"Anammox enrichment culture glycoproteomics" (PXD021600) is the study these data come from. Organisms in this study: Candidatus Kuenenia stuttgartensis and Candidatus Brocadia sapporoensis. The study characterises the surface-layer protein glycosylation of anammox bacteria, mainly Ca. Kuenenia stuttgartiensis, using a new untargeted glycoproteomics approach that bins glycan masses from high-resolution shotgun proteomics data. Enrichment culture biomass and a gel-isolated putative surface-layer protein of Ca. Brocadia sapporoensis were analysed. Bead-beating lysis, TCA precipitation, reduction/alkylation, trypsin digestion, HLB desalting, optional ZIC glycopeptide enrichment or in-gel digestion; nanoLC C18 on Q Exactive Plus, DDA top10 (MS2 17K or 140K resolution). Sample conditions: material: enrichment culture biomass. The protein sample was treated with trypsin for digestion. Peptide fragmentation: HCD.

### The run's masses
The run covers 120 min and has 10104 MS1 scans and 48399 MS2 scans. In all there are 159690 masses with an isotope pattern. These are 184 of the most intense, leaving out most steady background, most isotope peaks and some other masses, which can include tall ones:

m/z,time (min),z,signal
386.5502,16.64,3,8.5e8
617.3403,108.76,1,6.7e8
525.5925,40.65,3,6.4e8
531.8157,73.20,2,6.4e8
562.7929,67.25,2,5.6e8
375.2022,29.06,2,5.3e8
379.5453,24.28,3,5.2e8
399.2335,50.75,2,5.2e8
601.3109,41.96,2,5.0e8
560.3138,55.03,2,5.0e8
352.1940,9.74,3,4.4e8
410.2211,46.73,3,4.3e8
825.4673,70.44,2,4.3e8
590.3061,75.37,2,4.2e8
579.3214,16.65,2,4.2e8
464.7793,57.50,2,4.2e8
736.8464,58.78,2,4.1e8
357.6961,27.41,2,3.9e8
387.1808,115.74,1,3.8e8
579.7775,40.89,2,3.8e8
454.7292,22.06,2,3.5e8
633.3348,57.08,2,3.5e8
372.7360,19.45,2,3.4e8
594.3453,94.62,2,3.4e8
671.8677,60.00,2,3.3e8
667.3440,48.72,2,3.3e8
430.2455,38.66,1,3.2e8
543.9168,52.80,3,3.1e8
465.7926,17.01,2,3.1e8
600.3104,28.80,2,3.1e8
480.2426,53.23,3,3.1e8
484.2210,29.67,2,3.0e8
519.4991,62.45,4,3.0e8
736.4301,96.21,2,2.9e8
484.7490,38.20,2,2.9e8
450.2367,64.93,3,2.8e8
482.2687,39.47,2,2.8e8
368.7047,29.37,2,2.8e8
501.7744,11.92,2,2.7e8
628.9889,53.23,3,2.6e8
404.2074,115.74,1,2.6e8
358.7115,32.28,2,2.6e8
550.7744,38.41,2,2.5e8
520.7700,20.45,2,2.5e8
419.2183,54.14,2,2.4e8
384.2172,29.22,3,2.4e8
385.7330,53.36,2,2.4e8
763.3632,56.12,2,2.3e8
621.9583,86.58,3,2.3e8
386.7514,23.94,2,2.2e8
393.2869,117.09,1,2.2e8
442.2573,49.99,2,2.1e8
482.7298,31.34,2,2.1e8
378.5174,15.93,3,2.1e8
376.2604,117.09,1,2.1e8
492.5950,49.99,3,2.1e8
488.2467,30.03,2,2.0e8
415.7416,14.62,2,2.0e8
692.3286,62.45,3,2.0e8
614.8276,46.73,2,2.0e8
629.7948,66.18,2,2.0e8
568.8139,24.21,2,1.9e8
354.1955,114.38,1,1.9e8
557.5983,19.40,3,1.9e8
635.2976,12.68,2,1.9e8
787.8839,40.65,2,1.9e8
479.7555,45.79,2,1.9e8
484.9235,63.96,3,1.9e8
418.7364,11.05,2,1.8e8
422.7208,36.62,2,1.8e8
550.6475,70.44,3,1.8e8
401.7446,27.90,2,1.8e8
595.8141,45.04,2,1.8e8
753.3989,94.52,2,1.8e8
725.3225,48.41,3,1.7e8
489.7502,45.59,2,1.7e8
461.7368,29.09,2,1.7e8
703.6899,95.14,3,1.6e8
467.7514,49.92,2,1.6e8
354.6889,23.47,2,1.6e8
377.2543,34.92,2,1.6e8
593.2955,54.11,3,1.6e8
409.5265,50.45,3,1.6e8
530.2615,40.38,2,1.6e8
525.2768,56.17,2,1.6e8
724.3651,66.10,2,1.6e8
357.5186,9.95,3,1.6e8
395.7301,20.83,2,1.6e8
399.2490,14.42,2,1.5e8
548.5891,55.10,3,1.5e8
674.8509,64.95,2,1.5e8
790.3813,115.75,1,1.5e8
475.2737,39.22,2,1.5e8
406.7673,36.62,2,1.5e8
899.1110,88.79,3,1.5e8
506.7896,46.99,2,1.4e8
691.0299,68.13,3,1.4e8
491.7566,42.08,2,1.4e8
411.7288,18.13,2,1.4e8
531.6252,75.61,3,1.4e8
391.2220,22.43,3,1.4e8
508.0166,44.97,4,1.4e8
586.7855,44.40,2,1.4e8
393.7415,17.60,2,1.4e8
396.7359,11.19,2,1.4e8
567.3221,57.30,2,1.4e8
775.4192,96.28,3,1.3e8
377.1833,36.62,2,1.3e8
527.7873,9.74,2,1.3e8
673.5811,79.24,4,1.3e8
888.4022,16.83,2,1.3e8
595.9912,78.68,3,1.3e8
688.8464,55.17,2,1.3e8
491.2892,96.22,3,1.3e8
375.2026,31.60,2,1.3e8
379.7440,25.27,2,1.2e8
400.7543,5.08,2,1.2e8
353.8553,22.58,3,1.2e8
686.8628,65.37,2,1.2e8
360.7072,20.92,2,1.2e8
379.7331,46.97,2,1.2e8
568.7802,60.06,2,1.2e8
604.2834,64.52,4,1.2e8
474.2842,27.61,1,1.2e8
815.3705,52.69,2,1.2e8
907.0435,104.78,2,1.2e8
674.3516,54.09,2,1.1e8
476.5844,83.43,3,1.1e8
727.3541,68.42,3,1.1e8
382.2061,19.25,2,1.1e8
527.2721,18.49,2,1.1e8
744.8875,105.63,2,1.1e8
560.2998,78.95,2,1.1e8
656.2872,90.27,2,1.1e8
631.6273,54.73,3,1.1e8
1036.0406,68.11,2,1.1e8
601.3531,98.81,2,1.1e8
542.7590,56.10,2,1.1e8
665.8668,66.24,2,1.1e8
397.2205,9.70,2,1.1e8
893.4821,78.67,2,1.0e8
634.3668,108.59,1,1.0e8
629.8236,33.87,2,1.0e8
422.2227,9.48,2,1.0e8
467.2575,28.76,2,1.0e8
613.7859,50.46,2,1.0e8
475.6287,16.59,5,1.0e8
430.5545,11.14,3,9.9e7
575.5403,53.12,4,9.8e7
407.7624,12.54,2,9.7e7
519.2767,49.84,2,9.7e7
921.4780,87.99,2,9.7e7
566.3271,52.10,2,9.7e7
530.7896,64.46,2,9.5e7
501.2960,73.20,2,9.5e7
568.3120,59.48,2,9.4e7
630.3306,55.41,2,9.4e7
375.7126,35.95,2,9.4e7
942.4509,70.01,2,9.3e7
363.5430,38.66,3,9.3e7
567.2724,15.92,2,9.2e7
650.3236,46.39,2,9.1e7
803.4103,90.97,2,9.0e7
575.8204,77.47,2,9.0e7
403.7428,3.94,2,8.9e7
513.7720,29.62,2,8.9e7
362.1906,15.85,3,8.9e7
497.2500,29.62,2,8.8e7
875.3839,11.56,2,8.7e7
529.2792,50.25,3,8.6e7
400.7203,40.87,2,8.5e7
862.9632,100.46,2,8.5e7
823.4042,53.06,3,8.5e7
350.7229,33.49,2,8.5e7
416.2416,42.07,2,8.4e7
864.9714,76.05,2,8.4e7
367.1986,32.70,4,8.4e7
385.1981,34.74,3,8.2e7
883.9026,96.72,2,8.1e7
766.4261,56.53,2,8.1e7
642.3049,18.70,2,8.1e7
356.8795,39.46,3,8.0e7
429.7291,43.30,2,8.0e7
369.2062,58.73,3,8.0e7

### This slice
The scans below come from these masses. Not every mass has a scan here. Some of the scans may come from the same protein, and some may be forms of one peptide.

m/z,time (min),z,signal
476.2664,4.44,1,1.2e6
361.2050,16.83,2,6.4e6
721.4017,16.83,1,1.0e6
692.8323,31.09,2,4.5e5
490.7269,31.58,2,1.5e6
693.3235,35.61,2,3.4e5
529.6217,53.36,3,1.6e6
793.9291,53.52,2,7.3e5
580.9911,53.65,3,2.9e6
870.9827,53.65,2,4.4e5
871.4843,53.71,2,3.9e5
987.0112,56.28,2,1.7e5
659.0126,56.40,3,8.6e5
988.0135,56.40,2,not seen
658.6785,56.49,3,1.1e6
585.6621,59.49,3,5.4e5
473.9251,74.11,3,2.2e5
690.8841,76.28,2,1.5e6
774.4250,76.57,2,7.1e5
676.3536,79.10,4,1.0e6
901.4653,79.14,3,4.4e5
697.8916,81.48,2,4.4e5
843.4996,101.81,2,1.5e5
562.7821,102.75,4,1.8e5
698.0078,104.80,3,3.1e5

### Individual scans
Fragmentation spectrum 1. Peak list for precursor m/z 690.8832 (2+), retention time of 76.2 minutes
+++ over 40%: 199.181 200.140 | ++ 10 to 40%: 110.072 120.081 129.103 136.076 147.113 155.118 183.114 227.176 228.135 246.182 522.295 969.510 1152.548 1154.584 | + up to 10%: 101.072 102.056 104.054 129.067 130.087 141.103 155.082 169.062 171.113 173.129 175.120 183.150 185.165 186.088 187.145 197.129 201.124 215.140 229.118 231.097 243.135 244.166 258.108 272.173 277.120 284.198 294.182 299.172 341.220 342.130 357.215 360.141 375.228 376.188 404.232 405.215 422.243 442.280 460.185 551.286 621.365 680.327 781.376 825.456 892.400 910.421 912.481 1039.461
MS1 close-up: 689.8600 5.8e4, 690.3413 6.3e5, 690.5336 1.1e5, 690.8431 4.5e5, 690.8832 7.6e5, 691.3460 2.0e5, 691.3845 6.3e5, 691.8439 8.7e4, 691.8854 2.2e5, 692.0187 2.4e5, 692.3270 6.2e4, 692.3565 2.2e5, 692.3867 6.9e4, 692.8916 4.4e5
Peptide: IIGQGSGFVFEVK, probability 0.99
Annotated peaks: a2 (199.181), y1-H2O (129.103), b2 (227.176), y1 (147.113), immonium F (120.081), y11 (1154.584), y4 (522.295), y9 (969.510), y2 (246.182), y1-NH3 (130.087), immonium Q (101.072), immonium E (102.056), y5 (621.365), y7 (825.456), y3-H2O (357.215), y7-H2O^2 (404.232), internal VFE (376.188), y3 (375.228), internal IGQ (299.172), b3 (284.198), y8 (912.481)
Probably mixed in: NILEETEEQFK [z=2] - b2 (228.135), y2 (294.182), b3 (341.220), y3 (422.243), y4 (551.286), y5 (680.327), y6 (781.376), y7 (910.421), y8 (1039.461), y9 (1152.548)

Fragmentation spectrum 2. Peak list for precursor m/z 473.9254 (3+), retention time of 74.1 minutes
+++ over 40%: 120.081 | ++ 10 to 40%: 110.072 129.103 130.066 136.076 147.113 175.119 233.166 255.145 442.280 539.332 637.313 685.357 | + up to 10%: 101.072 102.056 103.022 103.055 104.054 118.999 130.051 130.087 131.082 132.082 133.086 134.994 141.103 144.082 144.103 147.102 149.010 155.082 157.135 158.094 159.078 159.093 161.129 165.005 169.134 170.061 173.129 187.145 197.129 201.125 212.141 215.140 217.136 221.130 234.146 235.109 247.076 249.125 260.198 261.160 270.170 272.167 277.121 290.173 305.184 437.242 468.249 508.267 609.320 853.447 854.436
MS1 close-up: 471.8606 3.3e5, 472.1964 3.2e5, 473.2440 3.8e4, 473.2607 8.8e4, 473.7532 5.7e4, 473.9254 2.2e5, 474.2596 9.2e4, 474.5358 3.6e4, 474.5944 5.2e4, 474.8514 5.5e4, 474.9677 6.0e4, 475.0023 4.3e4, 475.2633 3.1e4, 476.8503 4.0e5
Peptide: RFFGEPFPGIPR, probability 0.99
Annotated peaks: immonium F (120.081), y5 (539.332), b5 (637.313), y1 (175.119), y4 (442.280), y2-NH3 (255.145), y5^2 (270.170), a5 (609.320), immonium E (102.056), internal PG (155.082), b4 (508.267), y1-NH3 (158.094), prec-NH3^3 (468.249)

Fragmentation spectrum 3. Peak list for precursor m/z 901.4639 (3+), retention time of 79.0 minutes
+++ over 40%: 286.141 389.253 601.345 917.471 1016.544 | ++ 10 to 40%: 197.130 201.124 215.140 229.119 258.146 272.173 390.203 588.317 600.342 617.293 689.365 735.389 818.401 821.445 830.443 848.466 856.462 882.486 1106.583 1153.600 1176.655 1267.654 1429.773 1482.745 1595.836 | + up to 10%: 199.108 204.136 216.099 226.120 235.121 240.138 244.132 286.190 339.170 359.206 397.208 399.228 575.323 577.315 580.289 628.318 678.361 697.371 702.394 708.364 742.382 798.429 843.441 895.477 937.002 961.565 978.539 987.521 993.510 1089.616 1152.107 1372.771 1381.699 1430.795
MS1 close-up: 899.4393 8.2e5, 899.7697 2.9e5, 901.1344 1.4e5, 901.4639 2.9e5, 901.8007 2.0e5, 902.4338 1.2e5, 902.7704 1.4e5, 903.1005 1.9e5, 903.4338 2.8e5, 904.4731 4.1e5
Peptide: DGLLSDKTYILTNNHVVENADTIR picked at isotope +1, probability 0.90
Annotated peaks: y8 (917.471), b3 (286.141), y9 (1016.544), y3 (389.253), b11-H2O^2 (601.345), y7 (818.401), internal VE (229.119), internal LS (201.124), a3 (258.146), y6 (689.365), y10 (1153.600), internal LT (215.140), b10 (1106.583), y13 (1482.745), b8 (830.443), y14 (1595.836), y11 (1267.654), internal LT-H2O (197.130), prec-NH3^3 (895.477), y5 (575.323), b9 (993.510), y12 (1381.699), y4-NH3^2 (244.132), b15^2 (843.441), internal TN (216.099), y10^2 (577.315), y14^2 (798.429), y20^2 (1152.107), b4 (399.228)

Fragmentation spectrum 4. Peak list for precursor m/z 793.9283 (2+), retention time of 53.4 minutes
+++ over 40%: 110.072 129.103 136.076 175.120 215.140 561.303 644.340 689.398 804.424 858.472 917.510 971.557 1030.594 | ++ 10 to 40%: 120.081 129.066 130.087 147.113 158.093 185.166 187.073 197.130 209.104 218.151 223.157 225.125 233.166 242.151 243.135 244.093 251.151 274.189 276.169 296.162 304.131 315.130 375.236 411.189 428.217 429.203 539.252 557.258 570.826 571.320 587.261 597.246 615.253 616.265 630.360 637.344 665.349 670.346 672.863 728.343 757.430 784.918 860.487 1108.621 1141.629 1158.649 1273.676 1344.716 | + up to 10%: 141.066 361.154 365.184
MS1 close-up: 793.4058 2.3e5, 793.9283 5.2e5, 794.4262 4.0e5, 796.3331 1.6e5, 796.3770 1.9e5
Peptide: EIADQLIDKGEVTR, probability 0.99
Annotated peaks: a2 (215.140), y6 (689.398), y8 (917.510), y7 (804.424), y1 (175.120), y9 (1030.594), y5 (561.303), internal ADQ (315.130), b2 (243.135), internal DQ (244.093), y12 (1344.716), y12^2 (672.863), internal IADQ (428.217), internal AD (187.073), b4-H2O (411.189), y11 (1273.676), prec-H2O^2 (784.918), y10 (1158.649), y3 (375.236), b3-H2O (296.162), y11^2 (637.344), b5 (557.258), y10-H2O^2 (570.826), y10-NH3^2 (571.320), b2-H2O (225.125), y10-NH3 (1141.629), y1-NH3 (158.093), internal QL (242.151), y2 (276.169), b6 (670.346), b5-H2O (539.252), b4 (429.203)

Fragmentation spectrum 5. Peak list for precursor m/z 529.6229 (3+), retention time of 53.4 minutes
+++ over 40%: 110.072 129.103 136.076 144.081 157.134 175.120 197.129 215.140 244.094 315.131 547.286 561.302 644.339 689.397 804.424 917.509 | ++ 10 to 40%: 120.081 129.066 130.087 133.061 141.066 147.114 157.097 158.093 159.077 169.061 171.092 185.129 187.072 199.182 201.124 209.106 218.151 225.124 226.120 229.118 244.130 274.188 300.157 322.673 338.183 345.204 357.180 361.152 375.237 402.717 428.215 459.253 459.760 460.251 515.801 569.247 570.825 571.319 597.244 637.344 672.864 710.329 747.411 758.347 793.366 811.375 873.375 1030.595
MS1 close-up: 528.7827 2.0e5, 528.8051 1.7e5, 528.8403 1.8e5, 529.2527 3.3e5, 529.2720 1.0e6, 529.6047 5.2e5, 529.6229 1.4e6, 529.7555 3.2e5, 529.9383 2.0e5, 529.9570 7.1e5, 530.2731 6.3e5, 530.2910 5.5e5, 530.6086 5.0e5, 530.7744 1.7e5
Same neutral mass as scan 4, in a different charge state and at about the same time. The peaks in common include scan 4's y3, y5, y6, y7, y8, y9, y11^2 and y12^2.
Peptide: EIADQLIDKGEVTR, probability 0.99
Annotated peaks: a2 (215.140), y7 (804.424), y5 (561.302), y1 (175.120), internal ADQ (315.131), y6 (689.397), y8 (917.509), y1-NH3 (158.093), y10-NH3^2 (571.319), y12^2 (672.864), y9^2 (515.801), y3 (375.237), internal IADQ (428.215), y11^2 (637.344), y9 (1030.595), y7^2 (402.717), b2-H2O (225.124), y6^2 (345.204), y10-H2O^2 (570.825), internal DQL (357.180), internal IAD (300.157), y4-NH3^2 (244.130)

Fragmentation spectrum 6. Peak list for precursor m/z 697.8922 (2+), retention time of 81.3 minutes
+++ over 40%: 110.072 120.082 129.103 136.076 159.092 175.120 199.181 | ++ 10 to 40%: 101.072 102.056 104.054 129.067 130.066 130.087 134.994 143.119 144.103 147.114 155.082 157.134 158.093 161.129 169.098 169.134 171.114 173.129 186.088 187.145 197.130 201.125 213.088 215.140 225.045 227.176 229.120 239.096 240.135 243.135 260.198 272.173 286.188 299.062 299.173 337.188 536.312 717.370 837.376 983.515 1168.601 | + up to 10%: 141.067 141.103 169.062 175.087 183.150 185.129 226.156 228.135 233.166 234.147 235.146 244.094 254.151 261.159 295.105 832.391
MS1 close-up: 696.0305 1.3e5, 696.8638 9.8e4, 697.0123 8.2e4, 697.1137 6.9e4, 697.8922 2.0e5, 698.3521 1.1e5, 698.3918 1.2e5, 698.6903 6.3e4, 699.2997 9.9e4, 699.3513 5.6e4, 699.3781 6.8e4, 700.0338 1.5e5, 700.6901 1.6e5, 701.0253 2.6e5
Peptide: IIGQGSGFVFEVK(me), probability 0.20; alternatively IIGQGSGFVFE(me)VK, probability 0.10
Annotated peaks (top candidate): a2 (199.181), immonium F (120.082), y1-NH3 (144.103), b2 (227.176), immonium Q (101.072), immonium E (102.056), y2 (260.198), y1-H2O (143.119), y11 (1168.601), y4 (536.312), y9 (983.515), y1 (161.129), internal IGQ (299.173)

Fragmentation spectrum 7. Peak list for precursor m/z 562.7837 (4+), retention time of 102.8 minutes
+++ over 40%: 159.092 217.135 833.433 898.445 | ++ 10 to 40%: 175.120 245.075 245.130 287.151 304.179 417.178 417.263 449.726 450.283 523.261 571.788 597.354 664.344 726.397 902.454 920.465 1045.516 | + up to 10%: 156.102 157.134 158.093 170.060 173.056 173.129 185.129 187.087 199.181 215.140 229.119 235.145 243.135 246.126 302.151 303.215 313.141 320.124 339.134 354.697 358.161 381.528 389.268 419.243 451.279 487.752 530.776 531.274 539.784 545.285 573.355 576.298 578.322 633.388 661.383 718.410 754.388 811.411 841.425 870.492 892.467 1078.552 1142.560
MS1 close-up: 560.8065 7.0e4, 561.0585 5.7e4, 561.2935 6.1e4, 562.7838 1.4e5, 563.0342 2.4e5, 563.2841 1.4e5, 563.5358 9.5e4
Peptide: FRLPFGDSWPFGDEFFKR, probability 0.99
Annotated peaks: immonium W (159.092), y3-NH3^2 (217.135), y7 (898.445), b7 (833.433), y8 (1045.516), y9^2 (571.788), y1 (175.120), y5 (726.397), internal PF (245.130), b8 (920.465), y8^2 (523.261), b8-H2O (902.454), b2-NH3 (287.151), b3 (417.263), y4 (597.354), internal DE (245.075), y3 (450.283), b2 (304.179), internal PFGD (417.178), y7^2 (449.726), a8 (892.467), y6 (841.425), y9 (1142.560), y9^3 (381.528), b5 (661.383), internal FGD (320.124), y2 (303.215), a5 (633.388), b6 (718.410), a3 (389.268), internal GD (173.056), y5-H2O^2 (354.697), internal PFG (302.151), y1-NH3 (158.093)

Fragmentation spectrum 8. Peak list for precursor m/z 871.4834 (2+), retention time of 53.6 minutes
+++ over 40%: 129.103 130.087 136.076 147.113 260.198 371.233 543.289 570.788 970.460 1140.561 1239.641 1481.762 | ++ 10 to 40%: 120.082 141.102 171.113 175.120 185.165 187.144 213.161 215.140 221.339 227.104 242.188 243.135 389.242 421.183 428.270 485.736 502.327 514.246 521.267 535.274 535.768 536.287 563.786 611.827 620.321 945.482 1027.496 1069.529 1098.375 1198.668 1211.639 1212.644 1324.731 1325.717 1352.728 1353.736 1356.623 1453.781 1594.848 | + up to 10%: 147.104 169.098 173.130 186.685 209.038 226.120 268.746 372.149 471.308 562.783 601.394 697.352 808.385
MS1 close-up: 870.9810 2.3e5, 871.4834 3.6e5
Peptide: ITGRDPQSDVAVIEIK picked at isotope +1, probability 0.99
Annotated peaks: y2 (260.198), y1-H2O (129.103), y1 (147.113), b14 (1481.762), b11 (1140.561), b12 (1239.641), b11^2 (570.788), y3-H2O (371.233), y1-NH3 (130.087), b9 (970.460), b5 (543.289), b10^2 (535.274), y4 (502.327), b12^2 (620.321), b9^2 (485.736), internal IE (243.135), b2 (215.140), b13 isotope (1353.736), a13 (1324.731), y3 (389.242), internal VI (213.161), b13 (1352.728), internal VI-CO (185.165), y2-H2O (242.188), a2 (187.144), b10 (1069.529), b15 (1594.848), a12 isotope (1212.644), a12 (1211.639), y11 (1198.668), internal VA (171.113), b4 (428.270), y5 (601.394), internal PQ (226.120)

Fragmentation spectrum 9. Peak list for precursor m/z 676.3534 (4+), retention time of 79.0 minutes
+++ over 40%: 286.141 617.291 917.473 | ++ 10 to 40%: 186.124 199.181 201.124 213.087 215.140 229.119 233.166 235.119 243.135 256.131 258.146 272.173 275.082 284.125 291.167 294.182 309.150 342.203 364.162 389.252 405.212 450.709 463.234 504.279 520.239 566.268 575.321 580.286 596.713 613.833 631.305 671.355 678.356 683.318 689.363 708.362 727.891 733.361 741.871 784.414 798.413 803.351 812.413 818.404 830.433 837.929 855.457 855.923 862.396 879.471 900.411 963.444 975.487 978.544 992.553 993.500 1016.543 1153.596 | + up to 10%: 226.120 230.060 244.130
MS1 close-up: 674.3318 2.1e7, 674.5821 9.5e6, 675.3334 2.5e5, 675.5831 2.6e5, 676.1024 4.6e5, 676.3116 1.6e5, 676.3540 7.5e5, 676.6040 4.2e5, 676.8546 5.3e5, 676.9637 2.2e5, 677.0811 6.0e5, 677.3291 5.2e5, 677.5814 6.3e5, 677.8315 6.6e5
Peptide: DGLLSDKTYILTNNHVVENADTIR picked at isotope +1, probability 0.99
Annotated peaks: y8 (917.473), b3 (286.141), y3 (389.252), y9 (1016.543), y7 (818.404), b9 (993.500), y13^2 (741.871), y6 (689.363), y14^2 (798.413), b8 (830.433), y6-H2O (671.355), b8-H2O (812.413), b9-H2O (975.487), y4 (504.279), a3 (258.146), y10 (1153.596), y5 (575.321), y3-H2O^2 (186.124), y4-NH3^2 (244.130)

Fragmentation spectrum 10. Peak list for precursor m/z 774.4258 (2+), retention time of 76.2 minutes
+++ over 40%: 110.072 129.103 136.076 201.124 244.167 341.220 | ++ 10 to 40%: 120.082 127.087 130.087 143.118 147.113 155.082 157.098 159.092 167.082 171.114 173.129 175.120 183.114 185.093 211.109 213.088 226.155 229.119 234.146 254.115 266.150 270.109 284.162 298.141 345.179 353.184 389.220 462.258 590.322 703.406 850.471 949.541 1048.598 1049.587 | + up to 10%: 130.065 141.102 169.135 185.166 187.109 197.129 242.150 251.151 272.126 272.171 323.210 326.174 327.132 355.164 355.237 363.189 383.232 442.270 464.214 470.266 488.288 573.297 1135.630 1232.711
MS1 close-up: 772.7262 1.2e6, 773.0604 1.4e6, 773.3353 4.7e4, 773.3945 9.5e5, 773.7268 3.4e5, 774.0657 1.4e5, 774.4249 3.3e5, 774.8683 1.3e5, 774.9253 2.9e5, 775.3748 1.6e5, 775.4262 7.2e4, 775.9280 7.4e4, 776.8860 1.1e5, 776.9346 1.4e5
Peptide: EVSPSVVFIQVESK, probability 0.99
Annotated peaks: internal IQV (341.220), a2 (201.124), y1-H2O (129.103), y7 (850.471), y8 (949.541), y1 (147.113), b2 (229.119), immonium F (120.082), internal VSP (284.162), internal VSP-H2O (266.150), internal SPS-H2O (254.115), y2 (234.146), y6 (703.406), y1-NH3 (130.087), y9 (1048.598), y4 (462.258), b3-H2O (298.141), y5 (590.322), internal FIQ (389.220), b2-H2O (211.109), y3-H2O (345.179), y10 (1135.630), y5-NH3 (573.297), y3 (363.189), internal VFIQ (488.288), internal PSVV (383.232), internal IQVE (470.266), internal SPS (272.126)

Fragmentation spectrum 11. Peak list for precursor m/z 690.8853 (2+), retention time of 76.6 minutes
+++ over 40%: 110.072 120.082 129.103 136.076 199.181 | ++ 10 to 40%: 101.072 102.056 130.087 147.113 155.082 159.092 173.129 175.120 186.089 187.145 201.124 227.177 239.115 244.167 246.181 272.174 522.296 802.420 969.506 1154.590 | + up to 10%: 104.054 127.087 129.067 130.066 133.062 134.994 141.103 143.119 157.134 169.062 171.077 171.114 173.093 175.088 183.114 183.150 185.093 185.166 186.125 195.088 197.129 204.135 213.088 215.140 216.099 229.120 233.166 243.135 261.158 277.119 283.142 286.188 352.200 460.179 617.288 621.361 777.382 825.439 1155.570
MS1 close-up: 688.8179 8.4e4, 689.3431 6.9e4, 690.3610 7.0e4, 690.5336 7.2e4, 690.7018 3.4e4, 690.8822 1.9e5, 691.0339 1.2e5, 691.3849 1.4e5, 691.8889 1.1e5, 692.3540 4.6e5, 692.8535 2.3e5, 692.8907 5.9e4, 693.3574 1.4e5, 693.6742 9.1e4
Same precursor as scan 1 and at about the same time. Shared peaks include scan 1's b2, y1, y2, y4, y5, y7, y9 and y11.
Peptide: IIGQGSGFVFEVK, probability 0.99
Annotated peaks: a2 (199.181), y1-H2O (129.103), immonium F (120.082), y1 (147.113), b2 (227.177), y1-NH3 (130.087), y4 (522.296), immonium E (102.056), y11 (1154.590), immonium Q (101.072), y9 (969.506), y2 (246.181), y5 (621.361), y7 (825.439)

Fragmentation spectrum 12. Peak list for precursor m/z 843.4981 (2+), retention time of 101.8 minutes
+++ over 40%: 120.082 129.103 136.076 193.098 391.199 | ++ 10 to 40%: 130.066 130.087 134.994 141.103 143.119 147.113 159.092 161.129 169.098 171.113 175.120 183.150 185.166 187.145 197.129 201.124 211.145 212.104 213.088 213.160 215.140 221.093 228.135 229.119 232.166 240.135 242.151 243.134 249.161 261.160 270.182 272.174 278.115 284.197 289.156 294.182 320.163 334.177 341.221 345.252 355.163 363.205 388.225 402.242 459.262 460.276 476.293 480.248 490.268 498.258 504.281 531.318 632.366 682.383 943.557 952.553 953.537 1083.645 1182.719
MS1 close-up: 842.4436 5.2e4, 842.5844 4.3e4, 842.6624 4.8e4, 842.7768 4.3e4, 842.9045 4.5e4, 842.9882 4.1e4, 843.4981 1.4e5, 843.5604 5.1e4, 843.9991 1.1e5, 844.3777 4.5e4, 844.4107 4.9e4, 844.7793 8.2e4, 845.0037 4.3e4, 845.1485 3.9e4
Peptide: unknown

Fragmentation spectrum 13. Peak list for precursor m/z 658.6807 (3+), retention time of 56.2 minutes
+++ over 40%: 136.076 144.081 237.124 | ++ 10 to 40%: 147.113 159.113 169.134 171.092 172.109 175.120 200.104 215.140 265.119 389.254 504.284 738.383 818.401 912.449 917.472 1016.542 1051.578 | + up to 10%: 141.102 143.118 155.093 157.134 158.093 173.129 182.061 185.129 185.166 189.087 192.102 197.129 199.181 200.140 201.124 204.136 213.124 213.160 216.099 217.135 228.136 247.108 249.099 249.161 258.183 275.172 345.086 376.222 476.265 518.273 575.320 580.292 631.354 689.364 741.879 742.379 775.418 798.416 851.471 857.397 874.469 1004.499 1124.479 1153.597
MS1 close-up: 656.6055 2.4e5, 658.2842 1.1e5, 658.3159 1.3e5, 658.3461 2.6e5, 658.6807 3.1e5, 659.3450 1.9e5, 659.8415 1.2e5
Peptide: TYILTNNHVVENADTIR picked at isotope +1, probability 0.99
Annotated peaks: a2 (237.124), immonium Y (136.076), b2 (265.119), y8 (917.472), y1 (175.120), y9 (1016.542), y7 (818.401), internal LT (215.140), y3 (389.254), y4 (504.284), b2-H2O (247.108), y6 (689.364), internal LT-H2O (197.129), y10 (1153.597), y5 (575.320), y1-NH3 (158.093), internal TN (216.099), y14^2 (798.416), y13^2 isotope (742.379), y13^2 (741.879)

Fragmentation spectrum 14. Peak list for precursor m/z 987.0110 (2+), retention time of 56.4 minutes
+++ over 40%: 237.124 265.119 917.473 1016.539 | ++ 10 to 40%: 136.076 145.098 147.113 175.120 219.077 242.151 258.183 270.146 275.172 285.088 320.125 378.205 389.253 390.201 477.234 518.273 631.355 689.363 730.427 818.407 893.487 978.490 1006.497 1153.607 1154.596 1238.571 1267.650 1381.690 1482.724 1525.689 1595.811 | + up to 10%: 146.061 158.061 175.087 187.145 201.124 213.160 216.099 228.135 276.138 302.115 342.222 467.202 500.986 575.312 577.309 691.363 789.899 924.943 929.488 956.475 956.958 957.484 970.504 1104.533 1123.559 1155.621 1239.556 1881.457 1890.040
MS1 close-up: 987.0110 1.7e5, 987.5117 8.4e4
Peptide: TYILTNNHVVENADTIR, probability 0.99
Annotated peaks: b2 (265.119), y8 (917.473), a2 (237.124), y9 (1016.539), y3 (389.253), b3 (378.205), y13 (1482.724), y1 (175.120), y7 (818.407), y10 (1153.607), y12 (1381.690), y11 (1267.650), y14 (1595.811), y6 (689.363), immonium Y (136.076), prec-NH3^2 (978.490), b10 (1155.621), b8 (957.484), internal TNNH (467.202), y5 (575.312), y14-NH3^2 (789.899), a8 (929.488), y10^2 (577.309), internal TN (216.099)

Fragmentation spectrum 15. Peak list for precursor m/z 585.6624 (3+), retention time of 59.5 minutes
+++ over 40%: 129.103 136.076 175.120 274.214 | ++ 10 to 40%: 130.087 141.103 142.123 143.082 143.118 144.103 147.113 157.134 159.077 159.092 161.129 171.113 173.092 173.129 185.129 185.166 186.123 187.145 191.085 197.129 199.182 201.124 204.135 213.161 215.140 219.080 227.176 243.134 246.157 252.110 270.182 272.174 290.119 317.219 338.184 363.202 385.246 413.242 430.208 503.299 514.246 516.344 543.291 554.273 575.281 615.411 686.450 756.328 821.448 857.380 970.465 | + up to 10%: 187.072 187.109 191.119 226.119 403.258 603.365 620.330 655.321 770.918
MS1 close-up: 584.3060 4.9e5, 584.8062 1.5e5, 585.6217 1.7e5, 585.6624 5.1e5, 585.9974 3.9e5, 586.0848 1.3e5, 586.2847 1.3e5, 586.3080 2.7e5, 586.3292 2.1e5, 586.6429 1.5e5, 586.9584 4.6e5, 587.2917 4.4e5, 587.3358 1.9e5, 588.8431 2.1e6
Peptide: ITGRDPQSDVAVIEIK(me), probability 0.30; alternatively ITGRDPQSDVAVIE(me)IK, probability 0.30
Annotated peaks (top candidate): y2 (274.214), b2 (215.140), internal VAV (270.182), a2 (187.145), y1 (161.129), y6 (686.450), y1-NH3 (144.103), b9 (970.465), b2-H2O (197.129), y3-H2O (385.246), b5 (543.291), internal AVIE (413.242), y15^2 (821.448), y4 (516.344), y1-H2O (143.118), internal TGRD (430.208), y5 (615.411), b12^2 (620.330), y14^2 (770.918), y3 (403.258)

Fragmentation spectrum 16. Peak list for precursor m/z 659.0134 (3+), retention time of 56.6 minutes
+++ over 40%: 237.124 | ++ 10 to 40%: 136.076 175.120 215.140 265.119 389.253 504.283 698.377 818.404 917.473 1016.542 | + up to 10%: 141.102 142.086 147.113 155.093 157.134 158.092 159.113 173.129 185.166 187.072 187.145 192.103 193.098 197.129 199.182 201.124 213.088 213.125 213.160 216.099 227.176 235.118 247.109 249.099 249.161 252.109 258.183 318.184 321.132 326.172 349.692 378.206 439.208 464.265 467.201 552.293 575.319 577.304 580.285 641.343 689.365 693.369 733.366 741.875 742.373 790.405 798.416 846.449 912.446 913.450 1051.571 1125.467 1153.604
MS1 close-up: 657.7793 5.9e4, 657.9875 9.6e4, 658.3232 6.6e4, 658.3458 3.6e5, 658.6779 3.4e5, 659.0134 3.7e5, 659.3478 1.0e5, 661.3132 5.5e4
Peptide: TYILTNNHVVENADTIR picked at isotope +2, probability 0.99
Annotated peaks: a2 (237.124), immonium Y (136.076), b2 (265.119), y8 (917.473), y1 (175.120), y9 (1016.542), y3 (389.253), y4 (504.283), y7 (818.404), internal LT (215.140), internal IL-CO (199.182), y6 (689.365), y10 (1153.604), y14^2 (798.416), y13^2 isotope (742.373), y10^2 (577.304), b2-H2O (247.109), internal NH (252.109), y13-NH3^2 (733.366), internal TNNH (467.201), internal LT-CO (187.145), internal TN (216.099), internal LT-H2O (197.129), y13^2 (741.875), internal IL (227.176), y5 (575.319), y15-NH3^2 (846.449), b3 (378.206), y1-NH3 (158.092), internal AD (187.072)

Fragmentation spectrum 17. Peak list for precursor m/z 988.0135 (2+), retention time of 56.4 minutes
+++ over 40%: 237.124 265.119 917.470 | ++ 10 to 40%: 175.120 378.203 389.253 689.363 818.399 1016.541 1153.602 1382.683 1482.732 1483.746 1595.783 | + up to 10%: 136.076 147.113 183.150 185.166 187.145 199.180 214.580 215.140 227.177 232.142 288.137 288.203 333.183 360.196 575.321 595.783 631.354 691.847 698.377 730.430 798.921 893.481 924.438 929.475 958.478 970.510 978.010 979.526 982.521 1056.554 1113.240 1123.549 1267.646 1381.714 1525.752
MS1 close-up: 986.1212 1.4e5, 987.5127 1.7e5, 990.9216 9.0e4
Peptide: TYILTNNHVVENADTIR picked at isotope +2, probability 0.98
Annotated peaks: b2 (265.119), a2 (237.124), y8 (917.470), y1 (175.120), y3 (389.253), b3 (378.203), y9 (1016.541), y13 isotope (1483.746), y7 (818.399), y13 (1482.732), y6 (689.363), y10 (1153.602), internal LT (215.140), y11 (1267.646), b9 (1056.554), internal IL-CO (199.180), y5 (575.321), immonium Y (136.076), internal LT-CO (187.145), b3-H2O (360.196), internal IL (227.177), prec-H2O^2 (978.010), y2 (288.203)

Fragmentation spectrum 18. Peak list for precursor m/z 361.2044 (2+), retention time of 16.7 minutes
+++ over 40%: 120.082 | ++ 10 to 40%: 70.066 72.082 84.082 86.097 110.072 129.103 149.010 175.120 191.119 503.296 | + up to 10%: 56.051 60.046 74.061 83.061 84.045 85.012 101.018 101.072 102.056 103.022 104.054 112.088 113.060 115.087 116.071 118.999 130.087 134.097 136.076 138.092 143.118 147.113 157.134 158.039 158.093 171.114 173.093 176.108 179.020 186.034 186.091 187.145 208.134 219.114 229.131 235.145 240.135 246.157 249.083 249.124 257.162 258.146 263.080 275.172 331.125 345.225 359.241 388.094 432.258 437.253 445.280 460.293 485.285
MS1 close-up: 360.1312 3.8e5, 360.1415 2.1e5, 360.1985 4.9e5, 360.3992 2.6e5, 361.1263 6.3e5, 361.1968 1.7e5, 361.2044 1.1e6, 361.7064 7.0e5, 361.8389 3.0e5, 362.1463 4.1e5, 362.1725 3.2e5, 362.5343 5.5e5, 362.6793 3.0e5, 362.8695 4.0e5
Peptide: AFASVAR, probability 0.98
Annotated peaks: immonium F (120.082), a2 (191.119), y5 (503.296), y1 (175.120), immonium V (72.082), b2 (219.114), y4 (432.258), internal ASV (258.146), y2-NH3 (229.131), y1-NH3 (158.093), internal ASV-H2O (240.135), internal VA-CO (143.118), internal VA (171.114), immonium S (60.046), y2 (246.157), immonium R-NH3 (112.088), y3 (345.225), y5-H2O (485.285)

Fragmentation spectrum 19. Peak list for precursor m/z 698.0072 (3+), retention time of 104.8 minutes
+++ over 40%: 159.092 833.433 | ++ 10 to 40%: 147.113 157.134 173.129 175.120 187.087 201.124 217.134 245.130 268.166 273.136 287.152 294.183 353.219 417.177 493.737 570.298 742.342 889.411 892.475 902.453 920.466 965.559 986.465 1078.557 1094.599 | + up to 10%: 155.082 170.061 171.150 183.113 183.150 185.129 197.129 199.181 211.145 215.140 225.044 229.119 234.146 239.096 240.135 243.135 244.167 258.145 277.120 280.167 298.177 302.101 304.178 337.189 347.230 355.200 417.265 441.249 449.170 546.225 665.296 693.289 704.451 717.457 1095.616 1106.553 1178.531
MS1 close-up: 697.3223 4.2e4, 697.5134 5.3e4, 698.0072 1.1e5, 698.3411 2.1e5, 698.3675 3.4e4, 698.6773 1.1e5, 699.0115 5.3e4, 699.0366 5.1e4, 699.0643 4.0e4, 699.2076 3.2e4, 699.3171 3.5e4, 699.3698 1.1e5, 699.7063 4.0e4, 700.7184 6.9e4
Relative to scan 7, the neutral mass is about 156.11 Da lighter. The peaks in common include scan 7's b2, b3, b7 and b8. Moved by the same mass: scan 7's y2 to 147.113 (y1 here), y3 to 294.183 (y2 here), y4 to 441.249 (y3 here), y5 to 570.298 (y4 here), y7 to 742.342 (y6 here).
Peptide: FRLPFGDSWPFGDEFFK, probability 0.99
Annotated peaks: immonium W (159.092), b7 (833.433), y8 (986.465), internal PF-CO (217.134), b8 (920.466), a9 (1078.557), y7 (889.411), y6 (742.342), internal PFGD (417.177), y1 (147.113), b8-H2O (902.453), y2 (294.183), internal PF (245.130), y8^2 (493.737), a8 (892.475), b2-NH3 (287.152), y4 (570.298), internal LP-CO (183.150), b9 (1106.553), b2 (304.178), internal LP (211.145), y3 (441.249), internal PFGDE (546.225), internal PFGDEF (693.289), internal FGDE (449.170), internal GDE (302.101), b3 (417.265), internal EF (277.120)

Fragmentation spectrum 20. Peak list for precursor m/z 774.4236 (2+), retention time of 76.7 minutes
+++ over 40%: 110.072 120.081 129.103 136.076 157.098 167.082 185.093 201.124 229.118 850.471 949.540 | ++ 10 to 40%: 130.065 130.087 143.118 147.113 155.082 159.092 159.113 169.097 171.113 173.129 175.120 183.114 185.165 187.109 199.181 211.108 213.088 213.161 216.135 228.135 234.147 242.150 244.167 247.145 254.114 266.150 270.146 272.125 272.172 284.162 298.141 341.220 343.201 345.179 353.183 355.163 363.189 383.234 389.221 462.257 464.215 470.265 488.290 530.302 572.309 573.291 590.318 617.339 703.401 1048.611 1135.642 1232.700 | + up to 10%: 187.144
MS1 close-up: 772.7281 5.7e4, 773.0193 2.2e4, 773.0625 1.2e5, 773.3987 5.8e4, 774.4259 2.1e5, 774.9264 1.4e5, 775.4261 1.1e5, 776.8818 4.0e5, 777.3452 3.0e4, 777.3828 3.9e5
Same precursor as scan 10 and at about the same time. Recurring here: scan 10's y3, y4, y5, y6, y7, y8, y9 and y10.
Peptide: EVSPSVVFIQVESK, probability 0.99
Annotated peaks: a2 (201.124), y1-H2O (129.103), y7 (850.471), y8 (949.540), immonium F (120.081), internal SP (185.093), b2 (229.118), internal SP-H2O (167.082), internal SP-CO (157.098), internal VSP-H2O (266.150), internal VSP (284.162), b3-H2O (298.141), y1 (147.113), internal SPS-H2O (254.114), y5 (590.318), y2 (234.147), y6 (703.401), y4 (462.257), internal IQV (341.220), b2-H2O (211.108), y10 (1135.642), internal FIQ (389.221), y1-NH3 (130.087), y9 (1048.611), y3-H2O (345.179), internal IQ (242.150), internal VS (187.109), internal VFIQ (488.290), internal PSVV (383.234), y11 (1232.700), y5-NH3 (573.291), y3 (363.189), internal VF (247.145), internal VS-H2O (169.097), internal SPS (272.125), internal PSVVF (530.302), internal IQVE (470.265), internal QV (228.135), y5-H2O (572.309), y2-H2O (216.135), internal VS-CO (159.113)

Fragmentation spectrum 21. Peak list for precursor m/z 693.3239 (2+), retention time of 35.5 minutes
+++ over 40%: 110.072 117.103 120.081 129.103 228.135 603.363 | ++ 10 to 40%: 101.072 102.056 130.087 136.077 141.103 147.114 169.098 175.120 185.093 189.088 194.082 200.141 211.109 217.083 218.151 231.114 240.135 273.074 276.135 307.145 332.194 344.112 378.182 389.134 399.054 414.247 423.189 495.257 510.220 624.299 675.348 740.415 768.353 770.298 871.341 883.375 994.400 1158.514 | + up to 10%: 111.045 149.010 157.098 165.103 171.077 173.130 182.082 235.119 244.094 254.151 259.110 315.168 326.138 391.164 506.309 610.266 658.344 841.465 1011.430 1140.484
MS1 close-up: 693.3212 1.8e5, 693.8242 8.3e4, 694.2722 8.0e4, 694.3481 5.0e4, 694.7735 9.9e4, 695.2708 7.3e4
Peptide: VQFQN(deam)GSEYNAK, probability 0.99
Annotated peaks: b2 (228.135), y1-H2O (129.103), immonium F (120.081), b2-NH3 (211.109), y7 (768.353), y1 (147.114), immonium Y (136.077), y8 (883.375), y4 (495.257), y10 (1158.514), y3 (332.194), immonium Q (101.072), y1-NH3 (130.087), y9-NH3 (994.400), immonium E (102.056), internal N(deam)GSE (389.134), y2 (218.151), y5 (624.299), a2 (200.141), y9 (1011.430), internal FQN(deam) (391.164), y10-H2O (1140.484), y3-NH3 (315.168)

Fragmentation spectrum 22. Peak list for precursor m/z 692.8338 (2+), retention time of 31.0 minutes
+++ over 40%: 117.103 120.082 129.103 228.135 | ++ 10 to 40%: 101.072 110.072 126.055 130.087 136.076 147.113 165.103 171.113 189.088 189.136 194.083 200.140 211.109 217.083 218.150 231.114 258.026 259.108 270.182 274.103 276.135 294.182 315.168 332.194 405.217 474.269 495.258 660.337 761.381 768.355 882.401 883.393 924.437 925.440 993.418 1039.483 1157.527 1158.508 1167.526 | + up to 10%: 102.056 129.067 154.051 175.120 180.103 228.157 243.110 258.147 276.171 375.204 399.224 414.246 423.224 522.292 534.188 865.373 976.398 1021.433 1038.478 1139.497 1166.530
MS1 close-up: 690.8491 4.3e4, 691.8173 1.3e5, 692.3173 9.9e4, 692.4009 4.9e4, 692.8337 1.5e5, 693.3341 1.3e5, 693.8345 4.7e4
Relative to scan 21, this peptide measures about 0.98 Da lighter. Shared peaks include scan 21's b2, y1, y2, y3, y4 and y7. Moved by the same mass: that scan's y8 to 882.401, y10 to 1157.527.
Peptide: VQFQNGSEYNAK, probability 0.99
Annotated peaks: b2 (228.135), immonium F (120.082), y1-H2O (129.103), b2-NH3 (211.109), y8 (882.401), y7 (768.355), y4 (495.258), internal GSE (274.103), y1 (147.113), y10 (1157.527), immonium Q (101.072), immonium Y (136.076), y3 (332.194), y1-NH3 (130.087), y2 (218.150), a2 (200.140), y3-NH3 (315.168), immonium E (102.056), y8-NH3 (865.373), b3 (375.204)

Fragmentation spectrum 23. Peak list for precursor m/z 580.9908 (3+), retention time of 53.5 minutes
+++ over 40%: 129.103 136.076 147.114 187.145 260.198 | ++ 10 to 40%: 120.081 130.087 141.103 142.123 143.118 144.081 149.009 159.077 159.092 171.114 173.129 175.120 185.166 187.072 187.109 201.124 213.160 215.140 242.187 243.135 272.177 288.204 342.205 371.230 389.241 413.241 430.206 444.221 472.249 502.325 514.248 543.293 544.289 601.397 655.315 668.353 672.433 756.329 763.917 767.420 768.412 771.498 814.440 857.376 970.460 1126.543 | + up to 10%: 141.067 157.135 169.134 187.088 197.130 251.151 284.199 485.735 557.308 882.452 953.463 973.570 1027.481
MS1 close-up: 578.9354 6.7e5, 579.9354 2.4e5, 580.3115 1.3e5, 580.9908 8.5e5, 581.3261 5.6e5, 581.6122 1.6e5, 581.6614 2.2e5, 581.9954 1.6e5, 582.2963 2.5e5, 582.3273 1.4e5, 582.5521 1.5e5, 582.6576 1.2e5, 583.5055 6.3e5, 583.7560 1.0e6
Peptide: ITGRDPQSDVAVIEIK, probability 0.99
Annotated peaks: y1-H2O (129.103), y1 (147.114), y2 (260.198), a2 (187.145), y1-NH3 (130.087), b2 (215.140), y6 (672.433), y4 (502.325), y3-H2O (371.230), y15^2 (814.440), b5 (543.293), b9 (970.460), y3 (389.241), b13-NH3^2 (668.353), internal AVIE (413.241), internal TGRD (430.206), b7 (768.412), y5 (601.397), y7 (771.498), y2-H2O (242.187), y14^2 (763.917), internal VIE (342.205), b2-H2O (197.130), b9^2 (485.735), internal AVI (284.199), y9 (973.570)

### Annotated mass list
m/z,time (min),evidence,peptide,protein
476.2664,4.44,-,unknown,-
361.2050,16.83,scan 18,AFASVAR,htrA
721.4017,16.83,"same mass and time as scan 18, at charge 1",AFASVAR,htrA
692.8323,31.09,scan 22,VQFQNGSEYNAK,htrA
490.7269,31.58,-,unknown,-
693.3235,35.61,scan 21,VQFQN(deam)GSEYNAK,htrA
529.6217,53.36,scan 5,EIADQLIDKGEVTR,htrA
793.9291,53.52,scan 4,EIADQLIDKGEVTR,htrA
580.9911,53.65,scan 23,ITGRDPQSDVAVIEIK,htrA
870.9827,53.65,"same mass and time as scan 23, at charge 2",ITGRDPQSDVAVIEIK,htrA
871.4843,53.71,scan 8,ITGRDPQSDVAVIEIK picked at isotope +1,htrA
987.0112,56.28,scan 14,TYILTNNHVVENADTIR,htrA
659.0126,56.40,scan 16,TYILTNNHVVENADTIR picked at isotope +2,htrA
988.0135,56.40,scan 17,TYILTNNHVVENADTIR picked at isotope +2,htrA
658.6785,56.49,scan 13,TYILTNNHVVENADTIR picked at isotope +1,htrA
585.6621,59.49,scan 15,ITGRDPQSDVAVIEIK(me) (only a guess),"htrA, if the peptide is right"
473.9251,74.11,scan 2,RFFGEPFPGIPR,htrA
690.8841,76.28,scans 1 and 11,IIGQGSGFVFEVK,htrA
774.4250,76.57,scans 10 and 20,EVSPSVVFIQVESK,htrA
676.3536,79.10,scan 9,DGLLSDKTYILTNNHVVENADTIR picked at isotope +1,htrA
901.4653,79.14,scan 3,DGLLSDKTYILTNNHVVENADTIR picked at isotope +1,htrA
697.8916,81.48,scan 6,IIGQGSGFVFEVK(me) (only a guess),"htrA, if the peptide is right"
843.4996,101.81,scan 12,unknown,-
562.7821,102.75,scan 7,FRLPFGDSWPFGDEFFKR,htrA
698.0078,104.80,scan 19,FRLPFGDSWPFGDEFFK,htrA

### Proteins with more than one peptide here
- Scans 1, 2, 3, 4, 5, 7, 8, 9, 10, 11, 13, 14, 16, 17, 18, 19, 20, 21, 22 and 23: 11 peptides of Similar to serine proteinase HtrA/DegQ/DegS family (htrA, Q1Q415, Kuenenia stuttgartiensis). These scans cover residues 42-62, 71-99, 112-176 and 282-295 of its 496 residues. Scans 6 and 15 may belong here too.